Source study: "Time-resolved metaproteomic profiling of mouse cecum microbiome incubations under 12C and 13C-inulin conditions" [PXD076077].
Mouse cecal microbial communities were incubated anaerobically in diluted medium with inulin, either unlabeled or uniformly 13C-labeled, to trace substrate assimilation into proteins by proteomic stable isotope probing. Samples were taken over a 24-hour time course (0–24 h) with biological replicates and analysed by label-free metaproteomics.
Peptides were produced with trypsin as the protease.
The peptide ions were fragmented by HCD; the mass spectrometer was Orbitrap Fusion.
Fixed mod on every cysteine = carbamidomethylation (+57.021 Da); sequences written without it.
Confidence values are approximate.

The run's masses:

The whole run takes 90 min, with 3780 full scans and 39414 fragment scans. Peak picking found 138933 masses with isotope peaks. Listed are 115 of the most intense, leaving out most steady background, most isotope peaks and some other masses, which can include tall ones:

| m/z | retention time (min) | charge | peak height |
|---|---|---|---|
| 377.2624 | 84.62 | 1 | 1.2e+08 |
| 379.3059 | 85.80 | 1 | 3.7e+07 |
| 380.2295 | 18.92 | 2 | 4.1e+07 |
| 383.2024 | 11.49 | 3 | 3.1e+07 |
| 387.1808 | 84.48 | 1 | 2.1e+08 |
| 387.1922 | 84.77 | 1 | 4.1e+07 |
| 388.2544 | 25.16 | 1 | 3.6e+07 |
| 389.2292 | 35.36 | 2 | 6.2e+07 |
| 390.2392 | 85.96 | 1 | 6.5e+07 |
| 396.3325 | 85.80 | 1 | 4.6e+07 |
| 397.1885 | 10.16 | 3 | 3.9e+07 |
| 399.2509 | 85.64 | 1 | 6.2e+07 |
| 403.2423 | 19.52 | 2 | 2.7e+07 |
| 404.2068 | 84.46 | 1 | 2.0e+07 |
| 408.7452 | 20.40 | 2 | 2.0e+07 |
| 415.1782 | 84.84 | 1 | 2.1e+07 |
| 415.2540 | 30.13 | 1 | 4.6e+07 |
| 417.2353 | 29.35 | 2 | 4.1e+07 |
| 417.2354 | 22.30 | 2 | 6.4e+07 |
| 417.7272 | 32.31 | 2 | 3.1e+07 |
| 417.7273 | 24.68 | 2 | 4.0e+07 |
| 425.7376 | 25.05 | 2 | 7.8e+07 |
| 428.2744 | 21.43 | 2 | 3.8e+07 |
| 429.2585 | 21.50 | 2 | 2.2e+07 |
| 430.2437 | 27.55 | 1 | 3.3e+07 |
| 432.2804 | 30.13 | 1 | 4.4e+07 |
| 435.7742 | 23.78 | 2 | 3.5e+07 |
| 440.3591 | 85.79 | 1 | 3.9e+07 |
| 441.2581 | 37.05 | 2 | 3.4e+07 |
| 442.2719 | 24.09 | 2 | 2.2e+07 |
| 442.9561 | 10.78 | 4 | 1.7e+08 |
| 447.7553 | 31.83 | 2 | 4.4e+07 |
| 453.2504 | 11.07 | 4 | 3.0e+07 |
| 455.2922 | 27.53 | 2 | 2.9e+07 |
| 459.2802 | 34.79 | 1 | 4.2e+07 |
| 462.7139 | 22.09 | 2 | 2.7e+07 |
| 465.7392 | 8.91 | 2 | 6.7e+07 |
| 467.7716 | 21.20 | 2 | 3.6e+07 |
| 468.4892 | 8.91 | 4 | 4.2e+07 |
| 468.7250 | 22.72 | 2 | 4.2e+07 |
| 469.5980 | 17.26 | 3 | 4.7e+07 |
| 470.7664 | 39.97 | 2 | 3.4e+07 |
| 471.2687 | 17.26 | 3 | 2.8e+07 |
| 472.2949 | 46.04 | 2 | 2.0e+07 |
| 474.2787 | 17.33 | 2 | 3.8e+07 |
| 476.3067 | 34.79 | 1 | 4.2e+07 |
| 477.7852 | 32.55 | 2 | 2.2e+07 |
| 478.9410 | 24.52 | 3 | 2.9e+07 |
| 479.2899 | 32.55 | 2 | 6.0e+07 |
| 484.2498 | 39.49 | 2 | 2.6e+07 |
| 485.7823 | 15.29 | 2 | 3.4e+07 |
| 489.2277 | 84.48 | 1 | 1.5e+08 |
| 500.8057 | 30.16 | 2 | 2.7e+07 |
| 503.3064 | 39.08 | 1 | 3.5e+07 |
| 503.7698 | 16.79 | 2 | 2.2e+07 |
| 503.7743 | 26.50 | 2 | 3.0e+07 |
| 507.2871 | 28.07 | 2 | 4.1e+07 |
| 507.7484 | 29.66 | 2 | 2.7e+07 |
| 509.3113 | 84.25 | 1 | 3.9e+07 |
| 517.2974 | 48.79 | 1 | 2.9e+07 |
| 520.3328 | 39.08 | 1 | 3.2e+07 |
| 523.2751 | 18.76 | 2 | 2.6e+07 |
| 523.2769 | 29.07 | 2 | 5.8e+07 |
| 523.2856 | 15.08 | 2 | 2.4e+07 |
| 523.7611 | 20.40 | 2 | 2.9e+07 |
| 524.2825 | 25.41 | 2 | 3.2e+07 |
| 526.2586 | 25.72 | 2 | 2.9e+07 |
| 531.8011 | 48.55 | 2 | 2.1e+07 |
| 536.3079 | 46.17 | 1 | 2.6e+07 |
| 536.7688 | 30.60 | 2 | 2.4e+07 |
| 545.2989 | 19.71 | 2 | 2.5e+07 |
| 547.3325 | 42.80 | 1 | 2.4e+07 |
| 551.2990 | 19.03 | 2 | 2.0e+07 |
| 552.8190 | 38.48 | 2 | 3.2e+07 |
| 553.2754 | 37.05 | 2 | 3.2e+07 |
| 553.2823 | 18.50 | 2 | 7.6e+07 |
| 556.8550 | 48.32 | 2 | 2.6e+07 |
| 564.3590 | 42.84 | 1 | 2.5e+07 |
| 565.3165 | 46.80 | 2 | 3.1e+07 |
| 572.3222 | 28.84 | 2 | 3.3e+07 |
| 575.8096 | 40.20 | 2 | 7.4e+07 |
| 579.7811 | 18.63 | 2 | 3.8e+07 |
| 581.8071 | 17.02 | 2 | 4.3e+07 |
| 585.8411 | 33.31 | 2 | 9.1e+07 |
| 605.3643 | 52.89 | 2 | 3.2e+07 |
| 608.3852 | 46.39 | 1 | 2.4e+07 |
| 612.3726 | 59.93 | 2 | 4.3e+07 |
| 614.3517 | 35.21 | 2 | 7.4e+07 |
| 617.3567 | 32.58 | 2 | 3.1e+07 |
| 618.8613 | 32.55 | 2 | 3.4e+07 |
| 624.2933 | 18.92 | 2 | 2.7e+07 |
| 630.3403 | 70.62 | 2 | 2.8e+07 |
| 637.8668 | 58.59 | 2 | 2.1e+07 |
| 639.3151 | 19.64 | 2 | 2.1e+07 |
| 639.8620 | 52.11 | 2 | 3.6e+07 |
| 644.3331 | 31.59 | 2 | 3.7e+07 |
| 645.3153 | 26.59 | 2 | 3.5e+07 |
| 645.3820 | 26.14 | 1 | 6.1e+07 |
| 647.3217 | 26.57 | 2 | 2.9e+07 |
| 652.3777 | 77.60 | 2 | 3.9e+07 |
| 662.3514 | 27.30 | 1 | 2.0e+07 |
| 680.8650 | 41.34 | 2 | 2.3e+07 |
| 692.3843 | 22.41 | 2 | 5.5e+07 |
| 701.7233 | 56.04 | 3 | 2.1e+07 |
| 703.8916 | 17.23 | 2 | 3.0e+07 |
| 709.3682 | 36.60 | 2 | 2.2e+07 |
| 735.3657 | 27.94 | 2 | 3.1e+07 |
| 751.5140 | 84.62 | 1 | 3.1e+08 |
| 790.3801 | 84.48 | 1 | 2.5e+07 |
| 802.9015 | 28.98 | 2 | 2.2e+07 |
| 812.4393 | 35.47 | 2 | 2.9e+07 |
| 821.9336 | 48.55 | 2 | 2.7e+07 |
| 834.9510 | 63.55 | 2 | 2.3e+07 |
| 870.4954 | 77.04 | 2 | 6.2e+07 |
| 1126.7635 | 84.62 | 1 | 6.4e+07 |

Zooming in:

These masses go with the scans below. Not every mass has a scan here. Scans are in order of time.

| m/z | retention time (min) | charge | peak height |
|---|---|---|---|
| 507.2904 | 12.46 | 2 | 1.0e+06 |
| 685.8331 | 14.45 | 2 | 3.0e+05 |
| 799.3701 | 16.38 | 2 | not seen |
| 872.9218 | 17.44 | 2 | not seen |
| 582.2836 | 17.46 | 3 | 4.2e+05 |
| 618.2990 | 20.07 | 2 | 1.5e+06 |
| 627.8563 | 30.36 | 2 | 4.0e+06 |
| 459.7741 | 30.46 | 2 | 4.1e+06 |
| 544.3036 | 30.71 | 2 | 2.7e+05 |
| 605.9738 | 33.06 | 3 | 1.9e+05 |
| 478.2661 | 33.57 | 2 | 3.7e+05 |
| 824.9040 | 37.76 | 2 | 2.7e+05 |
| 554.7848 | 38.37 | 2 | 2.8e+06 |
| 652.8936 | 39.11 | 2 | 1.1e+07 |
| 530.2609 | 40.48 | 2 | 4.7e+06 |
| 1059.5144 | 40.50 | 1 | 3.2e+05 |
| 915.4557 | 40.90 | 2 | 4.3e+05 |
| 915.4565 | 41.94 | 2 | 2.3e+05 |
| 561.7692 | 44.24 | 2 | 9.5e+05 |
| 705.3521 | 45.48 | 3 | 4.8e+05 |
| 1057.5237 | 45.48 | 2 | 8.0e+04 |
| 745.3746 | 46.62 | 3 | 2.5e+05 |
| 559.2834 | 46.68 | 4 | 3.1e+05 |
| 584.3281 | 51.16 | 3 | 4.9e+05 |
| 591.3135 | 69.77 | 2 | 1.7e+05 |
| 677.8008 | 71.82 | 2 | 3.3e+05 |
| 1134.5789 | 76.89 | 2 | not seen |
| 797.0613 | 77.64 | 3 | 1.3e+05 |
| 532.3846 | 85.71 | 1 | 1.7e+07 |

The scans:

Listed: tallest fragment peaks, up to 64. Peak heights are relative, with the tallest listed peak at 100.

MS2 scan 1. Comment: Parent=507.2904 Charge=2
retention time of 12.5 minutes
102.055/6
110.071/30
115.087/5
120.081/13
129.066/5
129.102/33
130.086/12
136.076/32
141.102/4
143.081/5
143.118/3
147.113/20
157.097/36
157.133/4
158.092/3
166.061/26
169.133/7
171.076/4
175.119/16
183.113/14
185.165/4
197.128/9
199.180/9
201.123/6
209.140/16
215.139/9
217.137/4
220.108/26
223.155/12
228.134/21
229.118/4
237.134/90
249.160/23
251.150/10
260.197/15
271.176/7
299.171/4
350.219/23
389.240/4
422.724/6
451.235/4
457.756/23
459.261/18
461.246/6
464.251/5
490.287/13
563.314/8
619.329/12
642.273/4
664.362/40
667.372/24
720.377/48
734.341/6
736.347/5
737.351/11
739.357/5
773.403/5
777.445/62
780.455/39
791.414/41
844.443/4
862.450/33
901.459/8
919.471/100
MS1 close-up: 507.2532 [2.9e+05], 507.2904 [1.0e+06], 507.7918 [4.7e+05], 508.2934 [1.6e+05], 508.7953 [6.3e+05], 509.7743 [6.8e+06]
Sequence: VHITSISTR
Certainty: 99%
Not ruled out: none in contention
What each peak is:
| m/z | ion |
|---|---|
| 175.119 | y1 |
| 563.314 | y5 |
| 664.362 | y6 |
| 777.445 | y7 |
| 457.756 | y8²⁺ |
| 237.134 | b2 |
| 350.219 | b3 |
| 158.092 | y1-NH3 |
| 459.261 | y4-NH3 |
| 209.140 | a2 |
| 110.071 | imm. H |

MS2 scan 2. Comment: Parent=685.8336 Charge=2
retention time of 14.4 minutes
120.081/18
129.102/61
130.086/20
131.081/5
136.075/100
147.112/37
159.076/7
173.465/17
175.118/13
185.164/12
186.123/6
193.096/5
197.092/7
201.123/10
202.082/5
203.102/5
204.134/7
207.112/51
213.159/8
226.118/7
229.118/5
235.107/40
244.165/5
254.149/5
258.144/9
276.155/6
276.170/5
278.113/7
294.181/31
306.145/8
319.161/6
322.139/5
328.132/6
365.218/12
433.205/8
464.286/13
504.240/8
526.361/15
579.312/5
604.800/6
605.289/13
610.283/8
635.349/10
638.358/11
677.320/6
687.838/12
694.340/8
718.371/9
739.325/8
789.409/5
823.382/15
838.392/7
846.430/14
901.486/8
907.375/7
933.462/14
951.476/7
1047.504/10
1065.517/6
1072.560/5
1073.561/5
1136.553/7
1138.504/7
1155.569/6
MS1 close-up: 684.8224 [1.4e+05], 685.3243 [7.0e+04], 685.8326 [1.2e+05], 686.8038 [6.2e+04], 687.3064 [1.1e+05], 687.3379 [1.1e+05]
Sequence: YAANKEDDVAFK
Certainty: 99%
Not ruled out: none in contention
What each peak is:
| m/z | ion |
|---|---|
| 147.112 | y1 |
| 294.181 | y2 |
| 365.218 | y3 |
| 464.286 | y4 |
| 579.312 | y5 |
| 694.340 | y6 |
| 823.382 | y7 |
| 951.476 | y8 |
| 1065.517 | y9 |
| 1136.553 | y10 |
| 235.107 | b2 |
| 306.145 | b3 |
| 677.320 | b6 |
| 907.375 | b8 |
| 129.102 | y1-H2O |
| 130.086 | y1-NH3 |
| 276.170 | y2-H2O |
| 933.462 | y8-H2O |
| 1047.504 | y9-H2O |
| 207.112 | a2 |
| 258.144 | internal-KE |
| 433.205 | internal-DVAF |
| 120.081 | imm. F |
| 136.075 | imm. Y |

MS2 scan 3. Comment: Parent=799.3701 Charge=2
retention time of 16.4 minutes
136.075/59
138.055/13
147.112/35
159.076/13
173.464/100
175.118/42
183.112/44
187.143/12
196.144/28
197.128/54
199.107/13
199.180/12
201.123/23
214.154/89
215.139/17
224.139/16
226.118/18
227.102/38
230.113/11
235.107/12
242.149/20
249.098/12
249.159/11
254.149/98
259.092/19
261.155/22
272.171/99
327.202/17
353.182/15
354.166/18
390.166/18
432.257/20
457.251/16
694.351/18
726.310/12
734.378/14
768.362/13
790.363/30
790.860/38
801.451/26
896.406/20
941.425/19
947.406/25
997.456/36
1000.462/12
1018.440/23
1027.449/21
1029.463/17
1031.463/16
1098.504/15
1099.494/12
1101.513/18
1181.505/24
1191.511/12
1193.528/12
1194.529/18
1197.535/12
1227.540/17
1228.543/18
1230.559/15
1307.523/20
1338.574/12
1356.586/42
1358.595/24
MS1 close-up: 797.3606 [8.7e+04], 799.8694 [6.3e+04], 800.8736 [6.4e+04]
Sequence: QIEETTSDFDREK
Certainty: 99%
Not ruled out: none in contention
What each peak is:
| m/z | ion |
|---|---|
| 147.112 | y1 |
| 432.257 | y3 |
| 694.351 | y5 |
| 896.406 | y7 |
| 997.456 | y8 |
| 1098.504 | y9 |
| 1227.540 | y10 |
| 1356.586 | y11 |
| 242.149 | b2 |
| 726.310 | b12²⁺ |
| 1338.574 | y11-H2O |
| 224.139 | b2-H2O |
| 353.182 | b3-H2O |
| 354.166 | b3-NH3 |
| 214.154 | a2 |
| 790.363 | parent-H2O²⁺ |
| 790.860 | parent-NH3²⁺ |
| 1228.543 | y10 isotope |

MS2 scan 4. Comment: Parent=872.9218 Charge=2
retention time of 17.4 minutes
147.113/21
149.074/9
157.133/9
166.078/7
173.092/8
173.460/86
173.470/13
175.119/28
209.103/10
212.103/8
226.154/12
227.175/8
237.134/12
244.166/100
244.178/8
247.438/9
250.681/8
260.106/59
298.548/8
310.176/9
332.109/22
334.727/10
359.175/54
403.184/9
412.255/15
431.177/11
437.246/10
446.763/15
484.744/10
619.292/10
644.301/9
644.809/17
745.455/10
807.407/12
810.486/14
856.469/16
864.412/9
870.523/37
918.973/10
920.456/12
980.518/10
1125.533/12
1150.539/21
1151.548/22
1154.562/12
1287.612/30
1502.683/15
Sequence: MQVVHTETAQSTGMPK
Certainty: 99%
Not ruled out: none in contention
What each peak is:
| m/z | ion |
|---|---|
| 147.113 | y1 |
| 244.166 | y2 |
| 920.456 | y9 |
| 1150.539 | y11 |
| 1287.612 | y12 |
| 644.301 | y12²⁺ |
| 807.407 | y15²⁺ |
| 260.106 | b2 |
| 359.175 | b3 |
| 1125.533 | b10 |
| 226.154 | y2-H2O |
| 864.412 | parent-NH3²⁺ |
| 403.184 | internal-TETA |
| 1151.548 | y11 isotope |

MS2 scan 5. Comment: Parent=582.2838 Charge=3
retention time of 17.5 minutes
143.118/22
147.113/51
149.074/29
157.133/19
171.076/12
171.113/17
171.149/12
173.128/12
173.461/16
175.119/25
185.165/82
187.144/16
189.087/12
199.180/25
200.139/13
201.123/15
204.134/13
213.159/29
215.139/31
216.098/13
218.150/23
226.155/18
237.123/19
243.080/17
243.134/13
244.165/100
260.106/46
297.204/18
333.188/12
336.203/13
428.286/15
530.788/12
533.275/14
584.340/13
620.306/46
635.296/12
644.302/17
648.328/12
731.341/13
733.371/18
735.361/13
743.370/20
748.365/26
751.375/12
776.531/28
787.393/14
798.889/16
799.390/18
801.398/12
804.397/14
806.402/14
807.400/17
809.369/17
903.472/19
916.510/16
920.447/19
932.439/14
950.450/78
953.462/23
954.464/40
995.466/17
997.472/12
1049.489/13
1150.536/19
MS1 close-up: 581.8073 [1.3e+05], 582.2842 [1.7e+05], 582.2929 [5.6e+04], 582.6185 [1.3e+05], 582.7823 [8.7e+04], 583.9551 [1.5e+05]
Same neutral mass as scan 4, in a different charge state and at about the same time. The peaks in common include scan 4's b2, y1, y2, y9, y11, y12²⁺ and y15²⁺.
Sequence: MQVVHTETAQSTGMPK
Certainty: 99%
Not ruled out: none in contention
What each peak is:
| m/z | ion |
|---|---|
| 147.113 | y1 |
| 244.165 | y2 |
| 533.275 | y5 |
| 620.306 | y6 |
| 748.365 | y7 |
| 920.447 | y9 |
| 1049.489 | y10 |
| 1150.536 | y11 |
| 644.302 | y12²⁺ |
| 743.370 | y14²⁺ |
| 807.400 | y15²⁺ |
| 260.106 | b2 |
| 997.472 | b9 |
| 226.155 | y2-H2O |
| 731.341 | y7-NH3 |
| 801.398 | y8-H2O |
| 635.296 | y12-H2O²⁺ |
| 798.889 | y15-NH3²⁺ |
| 243.080 | b2-NH3 |
| 336.203 | internal-VVH |
| 799.390 | y15-NH3²⁺ isotope |

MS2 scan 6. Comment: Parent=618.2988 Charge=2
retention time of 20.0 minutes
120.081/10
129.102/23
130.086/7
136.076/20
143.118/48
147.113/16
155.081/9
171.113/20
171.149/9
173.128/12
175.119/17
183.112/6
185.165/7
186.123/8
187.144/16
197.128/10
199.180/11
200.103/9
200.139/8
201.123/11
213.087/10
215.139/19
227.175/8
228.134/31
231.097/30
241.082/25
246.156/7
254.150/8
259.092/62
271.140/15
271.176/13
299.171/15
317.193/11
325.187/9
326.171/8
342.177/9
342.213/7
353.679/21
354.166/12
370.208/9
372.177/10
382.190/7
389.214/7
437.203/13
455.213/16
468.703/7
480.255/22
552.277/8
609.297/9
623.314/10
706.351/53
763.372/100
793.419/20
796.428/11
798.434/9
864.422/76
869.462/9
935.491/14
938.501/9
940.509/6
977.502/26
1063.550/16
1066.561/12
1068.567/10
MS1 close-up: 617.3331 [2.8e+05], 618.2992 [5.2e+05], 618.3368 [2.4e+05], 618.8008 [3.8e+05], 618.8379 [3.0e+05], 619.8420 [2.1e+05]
Sequence: EELTGPEYAAR
Certainty: 99%
Not ruled out: none in contention
What each peak is:
| m/z | ion |
|---|---|
| 175.119 | y1 |
| 246.156 | y2 |
| 317.193 | y3 |
| 480.255 | y4 |
| 609.297 | y5 |
| 706.351 | y6 |
| 353.679 | y6²⁺ |
| 763.372 | y7 |
| 382.190 | y7²⁺ |
| 864.422 | y8 |
| 977.502 | y9 |
| 259.092 | b2 |
| 372.177 | b3 |
| 241.082 | b2-H2O |
| 354.166 | b3-H2O |
| 455.213 | b4-H2O |
| 231.097 | a2 |
| 155.081 | internal-GP |
| 187.144 | internal-LT-CO |
| 197.128 | internal-LT-H2O |
| 215.139 | internal-LT |
| 136.076 | imm. Y |

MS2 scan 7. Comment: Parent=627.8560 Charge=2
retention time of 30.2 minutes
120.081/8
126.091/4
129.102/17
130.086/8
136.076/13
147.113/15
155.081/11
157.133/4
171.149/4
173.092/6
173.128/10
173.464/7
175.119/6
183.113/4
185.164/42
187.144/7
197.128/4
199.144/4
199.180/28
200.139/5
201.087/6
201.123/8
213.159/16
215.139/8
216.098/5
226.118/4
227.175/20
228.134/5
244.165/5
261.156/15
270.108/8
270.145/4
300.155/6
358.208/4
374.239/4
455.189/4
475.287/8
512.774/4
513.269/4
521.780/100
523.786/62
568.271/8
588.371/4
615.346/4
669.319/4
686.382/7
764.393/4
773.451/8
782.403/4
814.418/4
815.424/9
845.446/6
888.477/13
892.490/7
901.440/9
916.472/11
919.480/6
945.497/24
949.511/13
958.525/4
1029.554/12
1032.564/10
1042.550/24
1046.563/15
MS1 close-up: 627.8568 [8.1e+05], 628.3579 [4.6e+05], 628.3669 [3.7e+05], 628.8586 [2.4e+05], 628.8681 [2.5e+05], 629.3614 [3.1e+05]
Sequence: LVPGDGQITINK
Certainty: 99%
Not ruled out: none in contention
What each peak is:
| m/z | ion |
|---|---|
| 147.113 | y1 |
| 261.156 | y2 |
| 374.239 | y3 |
| 475.287 | y4 |
| 588.371 | y5 |
| 773.451 | y7 |
| 888.477 | y8 |
| 945.497 | y9 |
| 1042.550 | y10 |
| 521.780 | y10²⁺ |
| 213.159 | b2 |
| 129.102 | y1-H2O |
| 130.086 | y1-NH3 |
| 512.774 | y10-H2O²⁺ |
| 513.269 | y10-NH3²⁺ |
| 185.164 | a2 |
| 155.081 | internal-PG |
| 187.144 | internal-IT-CO |
| 197.128 | internal-VP |
| 200.139 | internal-IN-CO |
| 215.139 | internal-IT |
| 228.134 | internal-IN |
| 270.108 | internal-PGD |
| 455.189 | internal-PGDGQ |
| 568.271 | internal-PGDGQI |

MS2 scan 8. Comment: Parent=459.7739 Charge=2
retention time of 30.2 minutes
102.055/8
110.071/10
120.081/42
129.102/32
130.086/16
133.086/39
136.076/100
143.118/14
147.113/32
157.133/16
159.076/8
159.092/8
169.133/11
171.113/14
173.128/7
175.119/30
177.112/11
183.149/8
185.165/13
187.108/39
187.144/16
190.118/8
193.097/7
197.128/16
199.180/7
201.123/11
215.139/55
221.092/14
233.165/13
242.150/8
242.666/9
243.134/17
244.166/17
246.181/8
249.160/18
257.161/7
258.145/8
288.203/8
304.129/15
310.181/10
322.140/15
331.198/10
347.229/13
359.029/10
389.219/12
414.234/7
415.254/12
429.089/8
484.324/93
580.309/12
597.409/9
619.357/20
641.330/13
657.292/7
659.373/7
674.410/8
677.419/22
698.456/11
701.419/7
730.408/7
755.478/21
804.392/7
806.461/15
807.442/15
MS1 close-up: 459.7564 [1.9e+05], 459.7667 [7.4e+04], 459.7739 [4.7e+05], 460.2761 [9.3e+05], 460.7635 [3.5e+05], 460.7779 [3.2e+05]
Sequence: YGTLPIVR
Certainty: 50%
Not ruled out: YGTIPIVR (prob. 50%)
Leucine and isoleucine cannot be told apart here.
What each peak is (best match):
| m/z | ion |
|---|---|
| 175.119 | y1 |
| 484.324 | y4 |
| 242.666 | y4²⁺ |
| 597.409 | y5 |
| 698.456 | y6 |
| 755.478 | y7 |
| 221.092 | b2 |
| 322.140 | b3 |
| 257.161 | y2-NH3 |
| 304.129 | b3-H2O |
| 193.097 | a2 |
| 136.076 | imm. Y |

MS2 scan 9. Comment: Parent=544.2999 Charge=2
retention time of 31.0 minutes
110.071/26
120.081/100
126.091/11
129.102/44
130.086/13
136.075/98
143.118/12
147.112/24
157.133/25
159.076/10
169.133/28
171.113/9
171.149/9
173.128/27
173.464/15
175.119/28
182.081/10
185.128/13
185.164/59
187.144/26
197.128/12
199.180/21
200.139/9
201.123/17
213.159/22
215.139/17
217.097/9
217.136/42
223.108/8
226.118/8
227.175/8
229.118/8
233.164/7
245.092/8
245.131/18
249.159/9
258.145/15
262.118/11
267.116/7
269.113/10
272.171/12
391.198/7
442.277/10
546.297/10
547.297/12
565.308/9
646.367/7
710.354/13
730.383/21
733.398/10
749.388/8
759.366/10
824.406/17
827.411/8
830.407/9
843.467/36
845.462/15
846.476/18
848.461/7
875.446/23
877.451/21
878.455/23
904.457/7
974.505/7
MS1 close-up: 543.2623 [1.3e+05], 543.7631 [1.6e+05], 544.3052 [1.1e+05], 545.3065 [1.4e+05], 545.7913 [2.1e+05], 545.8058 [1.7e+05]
Sequence: IMLGNEAIAR
Certainty: 90%
Not ruled out: none in contention
What each peak is:
| m/z | ion |
|---|---|
| 175.119 | y1 |
| 730.383 | y7 |
| 843.467 | y8 |
| 974.505 | y9 |
| 245.131 | b2 |
| 217.136 | a2 |

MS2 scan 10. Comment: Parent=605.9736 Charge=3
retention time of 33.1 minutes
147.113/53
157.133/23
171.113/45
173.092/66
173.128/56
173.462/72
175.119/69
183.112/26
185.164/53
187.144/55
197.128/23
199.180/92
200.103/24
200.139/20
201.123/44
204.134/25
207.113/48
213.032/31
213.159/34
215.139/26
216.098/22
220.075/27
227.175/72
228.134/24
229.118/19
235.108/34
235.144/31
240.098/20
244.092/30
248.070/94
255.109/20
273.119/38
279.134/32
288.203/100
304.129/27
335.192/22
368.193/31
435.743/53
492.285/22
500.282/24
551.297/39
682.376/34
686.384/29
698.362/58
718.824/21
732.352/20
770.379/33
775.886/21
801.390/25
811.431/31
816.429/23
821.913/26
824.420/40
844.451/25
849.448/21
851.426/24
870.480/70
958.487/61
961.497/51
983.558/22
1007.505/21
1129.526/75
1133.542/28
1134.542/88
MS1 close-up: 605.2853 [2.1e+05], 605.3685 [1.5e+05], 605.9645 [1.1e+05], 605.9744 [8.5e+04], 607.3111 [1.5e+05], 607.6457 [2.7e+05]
Sequence: TAGNTIKPWNADLEER via the M+1 peak
Certainty: 60%
Not ruled out: something else (prob. 40%)
What each peak is:
| m/z | ion |
|---|---|
| 175.119 | y1 |
| 732.352 | y6 |
| 1129.526 | y9 |
| 821.913 | y14²⁺ |
| 173.092 | b2 |
| 686.384 | b7 |

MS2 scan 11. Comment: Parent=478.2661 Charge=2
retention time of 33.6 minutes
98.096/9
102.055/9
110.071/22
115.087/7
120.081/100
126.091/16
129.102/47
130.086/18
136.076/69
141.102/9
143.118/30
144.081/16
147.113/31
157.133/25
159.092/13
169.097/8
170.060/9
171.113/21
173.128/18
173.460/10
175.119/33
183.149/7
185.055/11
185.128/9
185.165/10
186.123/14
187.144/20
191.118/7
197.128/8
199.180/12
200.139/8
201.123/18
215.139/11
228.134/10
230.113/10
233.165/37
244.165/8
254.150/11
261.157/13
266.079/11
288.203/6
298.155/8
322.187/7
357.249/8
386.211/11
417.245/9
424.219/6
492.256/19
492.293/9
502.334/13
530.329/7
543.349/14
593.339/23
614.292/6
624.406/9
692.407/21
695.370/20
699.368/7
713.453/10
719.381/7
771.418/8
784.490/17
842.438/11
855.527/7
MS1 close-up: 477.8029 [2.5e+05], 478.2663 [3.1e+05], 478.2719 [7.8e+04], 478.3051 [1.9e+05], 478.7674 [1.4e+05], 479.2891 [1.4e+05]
Sequence: IGFITYGGK
Certainty: 70%
Not ruled out: something else (prob. 30%)
What each peak is:
| m/z | ion |
|---|---|
| 147.113 | y1 |
| 261.157 | y3 |
| 424.219 | y4 |
| 842.438 | y8 |
| 171.113 | b2 |
| 695.370 | b6 |
| 129.102 | y1-H2O |
| 130.086 | y1-NH3 |
| 186.123 | y2-H2O |
| 143.118 | a2 |
| 120.081 | imm. F |
| 136.076 | imm. Y |

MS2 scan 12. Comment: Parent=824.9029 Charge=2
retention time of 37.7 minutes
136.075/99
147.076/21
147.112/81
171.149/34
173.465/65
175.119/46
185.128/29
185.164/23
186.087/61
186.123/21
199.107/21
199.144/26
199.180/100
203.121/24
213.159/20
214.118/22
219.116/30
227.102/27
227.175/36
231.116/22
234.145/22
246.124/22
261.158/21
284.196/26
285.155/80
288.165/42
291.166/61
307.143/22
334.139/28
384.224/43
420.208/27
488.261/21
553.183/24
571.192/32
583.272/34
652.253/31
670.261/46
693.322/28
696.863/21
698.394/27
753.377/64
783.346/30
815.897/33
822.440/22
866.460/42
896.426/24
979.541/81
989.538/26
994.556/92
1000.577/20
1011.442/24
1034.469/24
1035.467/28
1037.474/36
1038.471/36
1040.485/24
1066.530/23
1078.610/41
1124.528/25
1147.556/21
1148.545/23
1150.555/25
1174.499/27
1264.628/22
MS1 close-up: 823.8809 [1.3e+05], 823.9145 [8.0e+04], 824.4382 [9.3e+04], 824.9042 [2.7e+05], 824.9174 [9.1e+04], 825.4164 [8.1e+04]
Sequence: no reliable match

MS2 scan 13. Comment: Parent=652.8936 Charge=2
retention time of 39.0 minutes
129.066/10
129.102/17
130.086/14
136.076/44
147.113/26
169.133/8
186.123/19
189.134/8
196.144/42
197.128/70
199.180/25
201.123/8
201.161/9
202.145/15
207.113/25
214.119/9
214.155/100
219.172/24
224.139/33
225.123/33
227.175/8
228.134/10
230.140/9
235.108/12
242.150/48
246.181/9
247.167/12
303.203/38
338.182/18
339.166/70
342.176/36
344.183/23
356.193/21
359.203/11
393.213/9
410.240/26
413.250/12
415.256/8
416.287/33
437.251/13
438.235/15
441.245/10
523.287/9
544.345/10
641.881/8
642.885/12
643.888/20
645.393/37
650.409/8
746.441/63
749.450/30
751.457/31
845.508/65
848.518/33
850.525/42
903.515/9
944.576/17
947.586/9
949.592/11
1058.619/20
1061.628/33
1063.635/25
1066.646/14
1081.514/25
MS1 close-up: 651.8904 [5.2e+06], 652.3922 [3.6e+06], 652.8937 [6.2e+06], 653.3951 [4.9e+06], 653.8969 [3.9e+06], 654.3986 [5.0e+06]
Sequence: unidentified

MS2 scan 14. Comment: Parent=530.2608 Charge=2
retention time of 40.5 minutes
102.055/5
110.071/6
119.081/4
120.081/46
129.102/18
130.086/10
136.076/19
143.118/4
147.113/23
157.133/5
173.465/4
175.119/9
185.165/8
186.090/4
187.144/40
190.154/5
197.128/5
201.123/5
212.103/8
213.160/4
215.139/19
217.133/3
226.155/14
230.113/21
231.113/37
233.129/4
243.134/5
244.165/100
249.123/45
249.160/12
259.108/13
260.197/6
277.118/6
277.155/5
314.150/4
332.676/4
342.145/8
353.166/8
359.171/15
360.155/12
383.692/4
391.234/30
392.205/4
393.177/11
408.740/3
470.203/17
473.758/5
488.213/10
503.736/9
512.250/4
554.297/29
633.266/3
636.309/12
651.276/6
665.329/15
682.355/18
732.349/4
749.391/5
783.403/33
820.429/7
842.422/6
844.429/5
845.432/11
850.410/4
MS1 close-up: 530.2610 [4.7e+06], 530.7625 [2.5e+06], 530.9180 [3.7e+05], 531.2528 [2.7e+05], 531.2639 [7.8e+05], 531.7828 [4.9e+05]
Sequence: EFTQYFPK
Certainty: 99%
Not ruled out: none in contention
What each peak is:
| m/z | ion |
|---|---|
| 147.113 | y1 |
| 244.165 | y2 |
| 391.234 | y3 |
| 554.297 | y4 |
| 682.355 | y5 |
| 783.403 | y6 |
| 392.205 | y6²⁺ |
| 277.118 | b2 |
| 129.102 | y1-H2O |
| 130.086 | y1-NH3 |
| 226.155 | y2-H2O |
| 665.329 | y5-NH3 |
| 383.692 | y6-NH3²⁺ |
| 259.108 | b2-H2O |
| 360.155 | b3-H2O |
| 488.213 | b4-H2O |
| 651.276 | b5-H2O |
| 102.055 | a1 |
| 249.123 | a2 |
| 212.103 | internal-TQ-H2O |
| 230.113 | internal-TQ |
| 393.177 | internal-TQY |
| 120.081 | imm. F |
| 136.076 | imm. Y |

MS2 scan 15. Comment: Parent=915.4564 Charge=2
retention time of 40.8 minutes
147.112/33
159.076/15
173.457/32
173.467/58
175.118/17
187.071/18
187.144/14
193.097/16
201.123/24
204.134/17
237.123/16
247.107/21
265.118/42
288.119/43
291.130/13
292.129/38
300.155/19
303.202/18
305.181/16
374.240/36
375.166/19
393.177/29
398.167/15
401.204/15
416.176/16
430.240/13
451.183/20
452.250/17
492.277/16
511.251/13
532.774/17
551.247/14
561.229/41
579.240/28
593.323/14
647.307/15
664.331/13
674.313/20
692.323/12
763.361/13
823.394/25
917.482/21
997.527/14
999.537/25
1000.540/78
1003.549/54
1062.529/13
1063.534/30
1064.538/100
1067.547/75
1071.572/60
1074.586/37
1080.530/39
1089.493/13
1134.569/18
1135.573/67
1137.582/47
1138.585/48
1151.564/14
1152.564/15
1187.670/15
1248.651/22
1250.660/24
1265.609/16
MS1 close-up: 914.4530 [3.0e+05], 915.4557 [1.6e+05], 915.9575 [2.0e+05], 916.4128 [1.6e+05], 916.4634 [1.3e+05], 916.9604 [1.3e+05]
Sequence: GAYTGEISAEM(ox)LVDAGVK via the M+3 peak
Certainty: 65%
Not ruled out: GAYTGEIASEM(ox)LVDAGVK via the M+3 peak (prob. 10%); something else (prob. 25%)
The peaks leave doubt about the order of one residue pair.
What each peak is (best match):
| m/z | ion |
|---|---|
| 147.112 | y1 |
| 303.202 | y3 |
| 374.240 | y4 |
| 1135.573 | y11 |
| 1248.651 | y12 |
| 292.129 | b3 |
| 393.177 | b4 |
| 579.240 | b6 |
| 692.323 | b7 |
| 1071.572 | y11-CH4SO |
| 375.166 | b4-H2O |
| 561.229 | b6-H2O |
| 674.313 | b7-H2O |
| 551.247 | a6 |
| 664.331 | a7 |
| 288.119 | internal-TGE |
| 300.155 | internal-GEI |
| 401.204 | internal-TGEI |
| 451.183 | internal-YTGE |

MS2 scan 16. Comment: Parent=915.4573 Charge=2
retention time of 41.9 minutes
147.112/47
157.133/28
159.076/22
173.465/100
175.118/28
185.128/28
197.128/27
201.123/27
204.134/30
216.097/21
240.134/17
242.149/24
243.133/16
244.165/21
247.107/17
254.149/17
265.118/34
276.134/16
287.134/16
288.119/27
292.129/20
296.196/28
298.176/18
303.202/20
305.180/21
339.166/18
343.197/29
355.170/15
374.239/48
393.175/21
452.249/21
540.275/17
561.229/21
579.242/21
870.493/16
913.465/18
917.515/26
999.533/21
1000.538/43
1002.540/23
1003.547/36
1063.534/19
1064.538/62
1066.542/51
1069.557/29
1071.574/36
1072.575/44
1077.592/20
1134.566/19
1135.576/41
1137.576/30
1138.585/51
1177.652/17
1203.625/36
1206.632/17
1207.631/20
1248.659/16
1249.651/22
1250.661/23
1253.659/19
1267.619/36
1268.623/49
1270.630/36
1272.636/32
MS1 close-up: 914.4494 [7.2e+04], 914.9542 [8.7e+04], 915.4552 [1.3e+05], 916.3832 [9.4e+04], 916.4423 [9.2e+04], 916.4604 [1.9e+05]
Sequence: GAYTGEISAEM(ox)LVDAGVK via the M+3 peak
Certainty: 70%
Not ruled out: something else (prob. 30%)
What each peak is:
| m/z | ion |
|---|---|
| 147.112 | y1 |
| 303.202 | y3 |
| 374.239 | y4 |
| 1135.576 | y11 |
| 1248.659 | y12 |
| 292.129 | b3 |
| 393.175 | b4 |
| 579.242 | b6 |
| 1071.574 | y11-CH4SO |
| 561.229 | b6-H2O |
| 1072.575 | y11-CH4SO isotope |
| 1249.651 | y12 isotope |
| 1250.661 | y12 2nd isotope |

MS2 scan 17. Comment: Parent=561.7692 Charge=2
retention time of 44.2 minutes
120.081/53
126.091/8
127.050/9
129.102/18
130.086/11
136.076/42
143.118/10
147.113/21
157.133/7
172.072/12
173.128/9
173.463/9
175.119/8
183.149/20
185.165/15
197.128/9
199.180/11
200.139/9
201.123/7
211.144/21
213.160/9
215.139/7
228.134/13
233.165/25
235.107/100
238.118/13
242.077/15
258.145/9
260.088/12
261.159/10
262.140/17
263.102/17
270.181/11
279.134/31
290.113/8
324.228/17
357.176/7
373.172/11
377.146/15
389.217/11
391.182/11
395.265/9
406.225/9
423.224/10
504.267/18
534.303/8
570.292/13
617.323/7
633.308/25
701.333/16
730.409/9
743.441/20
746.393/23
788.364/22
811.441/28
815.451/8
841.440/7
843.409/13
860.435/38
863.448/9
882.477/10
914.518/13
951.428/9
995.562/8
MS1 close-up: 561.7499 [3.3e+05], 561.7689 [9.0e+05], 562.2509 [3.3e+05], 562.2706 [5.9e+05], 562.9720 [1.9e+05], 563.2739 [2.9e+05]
Sequence: DFNLEIEDK
Certainty: 99%
Not ruled out: none in contention
What each peak is:
| m/z | ion |
|---|---|
| 147.113 | y1 |
| 262.140 | y2 |
| 391.182 | y3 |
| 504.267 | y4 |
| 633.308 | y5 |
| 746.393 | y6 |
| 860.435 | y7 |
| 263.102 | b2 |
| 377.146 | b3 |
| 129.102 | y1-H2O |
| 130.086 | y1-NH3 |
| 373.172 | y3-H2O |
| 843.409 | y7-NH3 |
| 235.107 | a2 |
| 357.176 | internal-NLE |
| 120.081 | imm. F |
Probable co-eluting peptide: GNYSMFFEK/2 at m/z 561.75, with b2 172.072, y3 423.224, y4 570.292, y5 701.333, y6 788.364, y7 951.428

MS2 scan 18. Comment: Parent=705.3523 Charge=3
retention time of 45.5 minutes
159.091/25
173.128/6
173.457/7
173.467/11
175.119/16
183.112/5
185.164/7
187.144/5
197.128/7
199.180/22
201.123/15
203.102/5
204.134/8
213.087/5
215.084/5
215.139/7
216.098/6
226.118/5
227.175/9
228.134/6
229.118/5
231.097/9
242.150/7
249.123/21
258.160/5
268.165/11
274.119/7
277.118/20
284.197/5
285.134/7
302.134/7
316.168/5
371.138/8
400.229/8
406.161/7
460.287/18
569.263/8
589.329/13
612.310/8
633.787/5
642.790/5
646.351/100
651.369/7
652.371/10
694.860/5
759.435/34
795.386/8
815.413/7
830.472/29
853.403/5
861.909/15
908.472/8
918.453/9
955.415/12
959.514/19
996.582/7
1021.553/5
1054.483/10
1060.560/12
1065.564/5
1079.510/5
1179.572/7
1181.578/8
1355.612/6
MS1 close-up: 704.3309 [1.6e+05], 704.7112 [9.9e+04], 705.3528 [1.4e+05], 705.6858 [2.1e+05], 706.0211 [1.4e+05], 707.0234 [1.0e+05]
Sequence: FEEYKGSNVTEAIGESVVR
Certainty: 99%
Not ruled out: none in contention
What each peak is:
| m/z | ion |
|---|---|
| 175.119 | y1 |
| 460.287 | y4 |
| 589.329 | y5 |
| 646.351 | y6 |
| 759.435 | y7 |
| 830.472 | y8 |
| 959.514 | y9 |
| 1060.560 | y10 |
| 277.118 | b2 |
| 406.161 | b3 |
| 955.415 | b8 |
| 1054.483 | b9 |
| 642.790 | b11²⁺ |
| 1355.612 | b12 |
| 569.263 | b10-H2O²⁺ |
| 633.787 | b11-H2O²⁺ |
| 249.123 | a2 |
| 173.128 | internal-VT-CO |
| 183.112 | internal-VT-H2O |
| 201.123 | internal-VT |
| 203.102 | internal-TE-CO |
| 213.087 | internal-TE-H2O |
| 231.097 | internal-TE |
| 242.150 | internal-AIG |
| 302.134 | internal-TEA |

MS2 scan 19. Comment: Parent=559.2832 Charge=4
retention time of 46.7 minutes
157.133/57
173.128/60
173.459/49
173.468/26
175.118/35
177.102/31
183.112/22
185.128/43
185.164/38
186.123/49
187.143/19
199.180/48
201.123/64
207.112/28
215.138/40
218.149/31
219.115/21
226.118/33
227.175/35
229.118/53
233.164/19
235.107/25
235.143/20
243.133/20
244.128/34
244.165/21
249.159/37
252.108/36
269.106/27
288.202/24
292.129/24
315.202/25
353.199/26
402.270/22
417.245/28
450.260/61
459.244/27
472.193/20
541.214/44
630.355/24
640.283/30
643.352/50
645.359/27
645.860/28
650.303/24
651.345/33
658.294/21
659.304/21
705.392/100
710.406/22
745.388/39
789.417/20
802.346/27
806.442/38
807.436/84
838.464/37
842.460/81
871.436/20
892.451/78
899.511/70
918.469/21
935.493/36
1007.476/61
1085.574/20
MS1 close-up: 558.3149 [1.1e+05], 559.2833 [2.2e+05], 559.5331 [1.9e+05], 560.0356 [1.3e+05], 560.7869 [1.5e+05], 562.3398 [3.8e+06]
Sequence: NHGYSVSGFSIDKPEVDALAK
Certainty: 99%
Not ruled out: none in contention
What each peak is:
| m/z | ion |
|---|---|
| 218.149 | y2 |
| 402.270 | y4 |
| 842.460 | y8 |
| 1085.574 | y10 |
| 643.352 | y12²⁺ |
| 252.108 | b2 |
| 472.193 | b4 |
| 658.294 | b6 |
| 802.346 | b8 |
| 201.123 | y2-NH3 |
| 541.214 | b5-H2O |
| 640.283 | b6-H2O |
| 226.118 | internal-VSG-H2O |
| 244.128 | internal-VSG |
| 292.129 | internal-SGF |

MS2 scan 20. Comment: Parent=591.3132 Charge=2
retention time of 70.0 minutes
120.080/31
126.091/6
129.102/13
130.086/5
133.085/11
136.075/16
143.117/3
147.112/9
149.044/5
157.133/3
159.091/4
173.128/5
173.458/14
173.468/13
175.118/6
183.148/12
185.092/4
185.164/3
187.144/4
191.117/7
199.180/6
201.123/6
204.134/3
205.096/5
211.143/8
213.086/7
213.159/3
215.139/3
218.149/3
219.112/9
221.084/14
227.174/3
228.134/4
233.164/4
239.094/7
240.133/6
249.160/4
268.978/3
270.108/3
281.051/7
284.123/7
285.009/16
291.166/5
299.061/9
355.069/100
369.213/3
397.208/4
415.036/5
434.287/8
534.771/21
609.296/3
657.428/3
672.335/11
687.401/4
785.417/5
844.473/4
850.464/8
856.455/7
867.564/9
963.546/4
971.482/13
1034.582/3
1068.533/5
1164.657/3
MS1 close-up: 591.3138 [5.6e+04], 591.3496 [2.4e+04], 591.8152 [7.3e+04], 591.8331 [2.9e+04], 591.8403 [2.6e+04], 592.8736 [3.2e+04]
Sequence: LPDALSFFSGK
Certainty: 99%
Not ruled out: none in contention
What each peak is:
| m/z | ion |
|---|---|
| 147.112 | y1 |
| 204.134 | y2 |
| 291.166 | y3 |
| 672.335 | y6 |
| 785.417 | y7 |
| 856.455 | y8 |
| 971.482 | y9 |
| 1068.533 | y10 |
| 534.771 | y10²⁺ |
| 211.143 | b2 |
| 397.208 | b4 |
| 129.102 | y1-H2O |
| 130.086 | y1-NH3 |
| 183.148 | a2 |
| 369.213 | a4 |
| 284.123 | internal-PDA |
| 120.080 | imm. F |

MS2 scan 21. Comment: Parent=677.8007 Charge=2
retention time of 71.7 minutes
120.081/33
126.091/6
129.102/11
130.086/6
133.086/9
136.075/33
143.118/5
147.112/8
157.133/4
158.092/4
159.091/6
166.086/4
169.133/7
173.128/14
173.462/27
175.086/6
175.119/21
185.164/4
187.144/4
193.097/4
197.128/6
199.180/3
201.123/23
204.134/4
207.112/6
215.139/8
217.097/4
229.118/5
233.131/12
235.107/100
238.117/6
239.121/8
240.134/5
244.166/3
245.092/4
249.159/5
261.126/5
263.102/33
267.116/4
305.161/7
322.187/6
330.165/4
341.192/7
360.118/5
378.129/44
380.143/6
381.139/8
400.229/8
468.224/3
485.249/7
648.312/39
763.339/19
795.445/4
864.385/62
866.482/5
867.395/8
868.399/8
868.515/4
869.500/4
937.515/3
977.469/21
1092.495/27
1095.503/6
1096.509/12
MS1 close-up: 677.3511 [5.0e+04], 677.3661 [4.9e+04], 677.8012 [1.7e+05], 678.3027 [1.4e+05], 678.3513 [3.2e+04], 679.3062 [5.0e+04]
Sequence: DFDITDYYFR
Certainty: 99%
Not ruled out: none in contention
What each peak is:
| m/z | ion |
|---|---|
| 175.119 | y1 |
| 322.187 | y2 |
| 485.249 | y3 |
| 648.312 | y4 |
| 763.339 | y5 |
| 864.385 | y6 |
| 977.469 | y7 |
| 1092.495 | y8 |
| 263.102 | b2 |
| 378.129 | b3 |
| 158.092 | y1-NH3 |
| 305.161 | y2-NH3 |
| 468.224 | y3-NH3 |
| 245.092 | b2-H2O |
| 360.118 | b3-H2O |
| 235.107 | a2 |
| 187.144 | internal-IT-CO |
| 197.128 | internal-IT-H2O |
| 201.123 | internal-DI-CO |
| 215.139 | internal-IT |
| 229.118 | internal-DI |
| 330.165 | internal-DIT |
| 380.143 | internal-TDY |
| 120.081 | imm. F |
| 136.075 | imm. Y |

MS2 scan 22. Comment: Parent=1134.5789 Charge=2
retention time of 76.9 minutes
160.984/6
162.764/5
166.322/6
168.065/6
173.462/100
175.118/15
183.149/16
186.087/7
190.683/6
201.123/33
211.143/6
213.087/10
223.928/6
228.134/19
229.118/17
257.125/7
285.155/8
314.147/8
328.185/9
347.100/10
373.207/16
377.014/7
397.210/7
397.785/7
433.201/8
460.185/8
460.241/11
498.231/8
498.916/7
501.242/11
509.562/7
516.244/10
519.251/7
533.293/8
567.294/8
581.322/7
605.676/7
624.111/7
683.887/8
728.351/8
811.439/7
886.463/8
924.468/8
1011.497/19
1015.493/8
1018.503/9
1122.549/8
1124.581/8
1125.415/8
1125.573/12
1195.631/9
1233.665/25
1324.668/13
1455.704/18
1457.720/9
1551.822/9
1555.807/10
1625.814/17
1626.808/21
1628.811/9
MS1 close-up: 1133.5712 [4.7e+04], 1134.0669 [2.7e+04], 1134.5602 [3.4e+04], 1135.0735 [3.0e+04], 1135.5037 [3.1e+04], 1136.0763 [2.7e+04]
Sequence: DIVQGQGLMEAISYSLTSPEK via the M+2 peak
Certainty: 90%
Not ruled out: none in contention
What each peak is:
| m/z | ion |
|---|---|
| 373.207 | y3 |
| 460.241 | y4 |
| 924.468 | y8 |
| 1011.497 | y9 |
| 1124.581 | y10 |
| 1195.631 | y11 |
| 1324.668 | y12 |
| 1455.704 | y13 |
| 728.351 | y13²⁺ |
| 1625.814 | y15 |
| 229.118 | b2 |
| 328.185 | b3 |
| 811.439 | b8 |
| 201.123 | a2 |
| 285.155 | internal-VQG |
| 314.147 | internal-QGQ |
| 1626.808 | y15 isotope |

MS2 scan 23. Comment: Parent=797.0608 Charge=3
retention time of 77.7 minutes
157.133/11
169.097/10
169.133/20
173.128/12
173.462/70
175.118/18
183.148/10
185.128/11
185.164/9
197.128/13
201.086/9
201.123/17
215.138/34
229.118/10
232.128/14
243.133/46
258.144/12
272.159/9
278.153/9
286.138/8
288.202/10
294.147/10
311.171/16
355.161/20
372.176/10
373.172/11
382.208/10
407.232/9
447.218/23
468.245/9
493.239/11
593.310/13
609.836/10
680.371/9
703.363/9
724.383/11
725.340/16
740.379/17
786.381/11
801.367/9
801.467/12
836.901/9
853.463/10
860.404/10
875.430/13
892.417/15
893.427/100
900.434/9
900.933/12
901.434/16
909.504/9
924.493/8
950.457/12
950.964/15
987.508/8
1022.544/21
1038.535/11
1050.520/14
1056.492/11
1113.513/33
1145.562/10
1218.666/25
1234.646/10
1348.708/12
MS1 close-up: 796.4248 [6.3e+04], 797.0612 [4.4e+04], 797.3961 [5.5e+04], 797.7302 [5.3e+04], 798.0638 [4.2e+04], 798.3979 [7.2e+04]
Sequence: LAACFLDSLATLGYPAYGCGIR
Certainty: 90%
Not ruled out: none in contention
What each peak is:
| m/z | ion |
|---|---|
| 175.118 | y1 |
| 288.202 | y2 |
| 725.340 | y6 |
| 893.427 | y8 |
| 447.218 | y8²⁺ |
| 1056.492 | y9 |
| 1113.513 | y10 |
| 185.128 | b2 |
| 860.404 | b8-H2O |
| 1145.562 | b11-H2O |
| 157.133 | a2 |
| 272.159 | internal-SLA |

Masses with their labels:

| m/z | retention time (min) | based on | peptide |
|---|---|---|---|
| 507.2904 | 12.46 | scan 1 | VHITSISTR |
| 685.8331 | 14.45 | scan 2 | YAANKEDDVAFK |
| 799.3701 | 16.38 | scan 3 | QIEETTSDFDREK |
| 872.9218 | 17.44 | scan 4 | MQVVHTETAQSTGMPK |
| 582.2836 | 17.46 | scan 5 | MQVVHTETAQSTGMPK |
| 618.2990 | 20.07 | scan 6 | EELTGPEYAAR |
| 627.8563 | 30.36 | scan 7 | LVPGDGQITINK |
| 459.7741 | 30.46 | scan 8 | YGTLPIVR (I or L uncertain) |
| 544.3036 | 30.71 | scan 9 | IMLGNEAIAR |
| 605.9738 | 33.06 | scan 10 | TAGNTIKPWNADLEER via the M+1 peak (uncertain) |
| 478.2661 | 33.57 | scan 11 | IGFITYGGK (uncertain) |
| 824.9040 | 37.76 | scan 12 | unknown |
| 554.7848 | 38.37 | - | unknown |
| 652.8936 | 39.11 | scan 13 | unknown |
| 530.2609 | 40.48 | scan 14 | EFTQYFPK |
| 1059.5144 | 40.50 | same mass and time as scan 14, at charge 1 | EFTQYFPK |
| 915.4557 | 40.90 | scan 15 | GAYTGEISAEM(ox)LVDAGVK via the M+3 peak (uncertain) |
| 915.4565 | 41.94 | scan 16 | GAYTGEISAEM(ox)LVDAGVK via the M+3 peak (uncertain) |
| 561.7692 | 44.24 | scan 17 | DFNLEIEDK |
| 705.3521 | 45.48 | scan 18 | FEEYKGSNVTEAIGESVVR |
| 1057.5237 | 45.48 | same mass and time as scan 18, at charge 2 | FEEYKGSNVTEAIGESVVR |
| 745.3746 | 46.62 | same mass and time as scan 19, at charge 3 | NHGYSVSGFSIDKPEVDALAK |
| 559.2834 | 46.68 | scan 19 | NHGYSVSGFSIDKPEVDALAK |
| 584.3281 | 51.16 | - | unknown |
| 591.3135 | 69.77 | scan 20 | LPDALSFFSGK |
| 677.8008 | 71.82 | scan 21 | DFDITDYYFR |
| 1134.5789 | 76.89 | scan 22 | DIVQGQGLMEAISYSLTSPEK via the M+2 peak |
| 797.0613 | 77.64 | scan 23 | LAACFLDSLATLGYPAYGCGIR |
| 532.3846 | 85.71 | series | likely a PEG-type polymer or detergent, in a series 44.026 Da apart in neutral mass |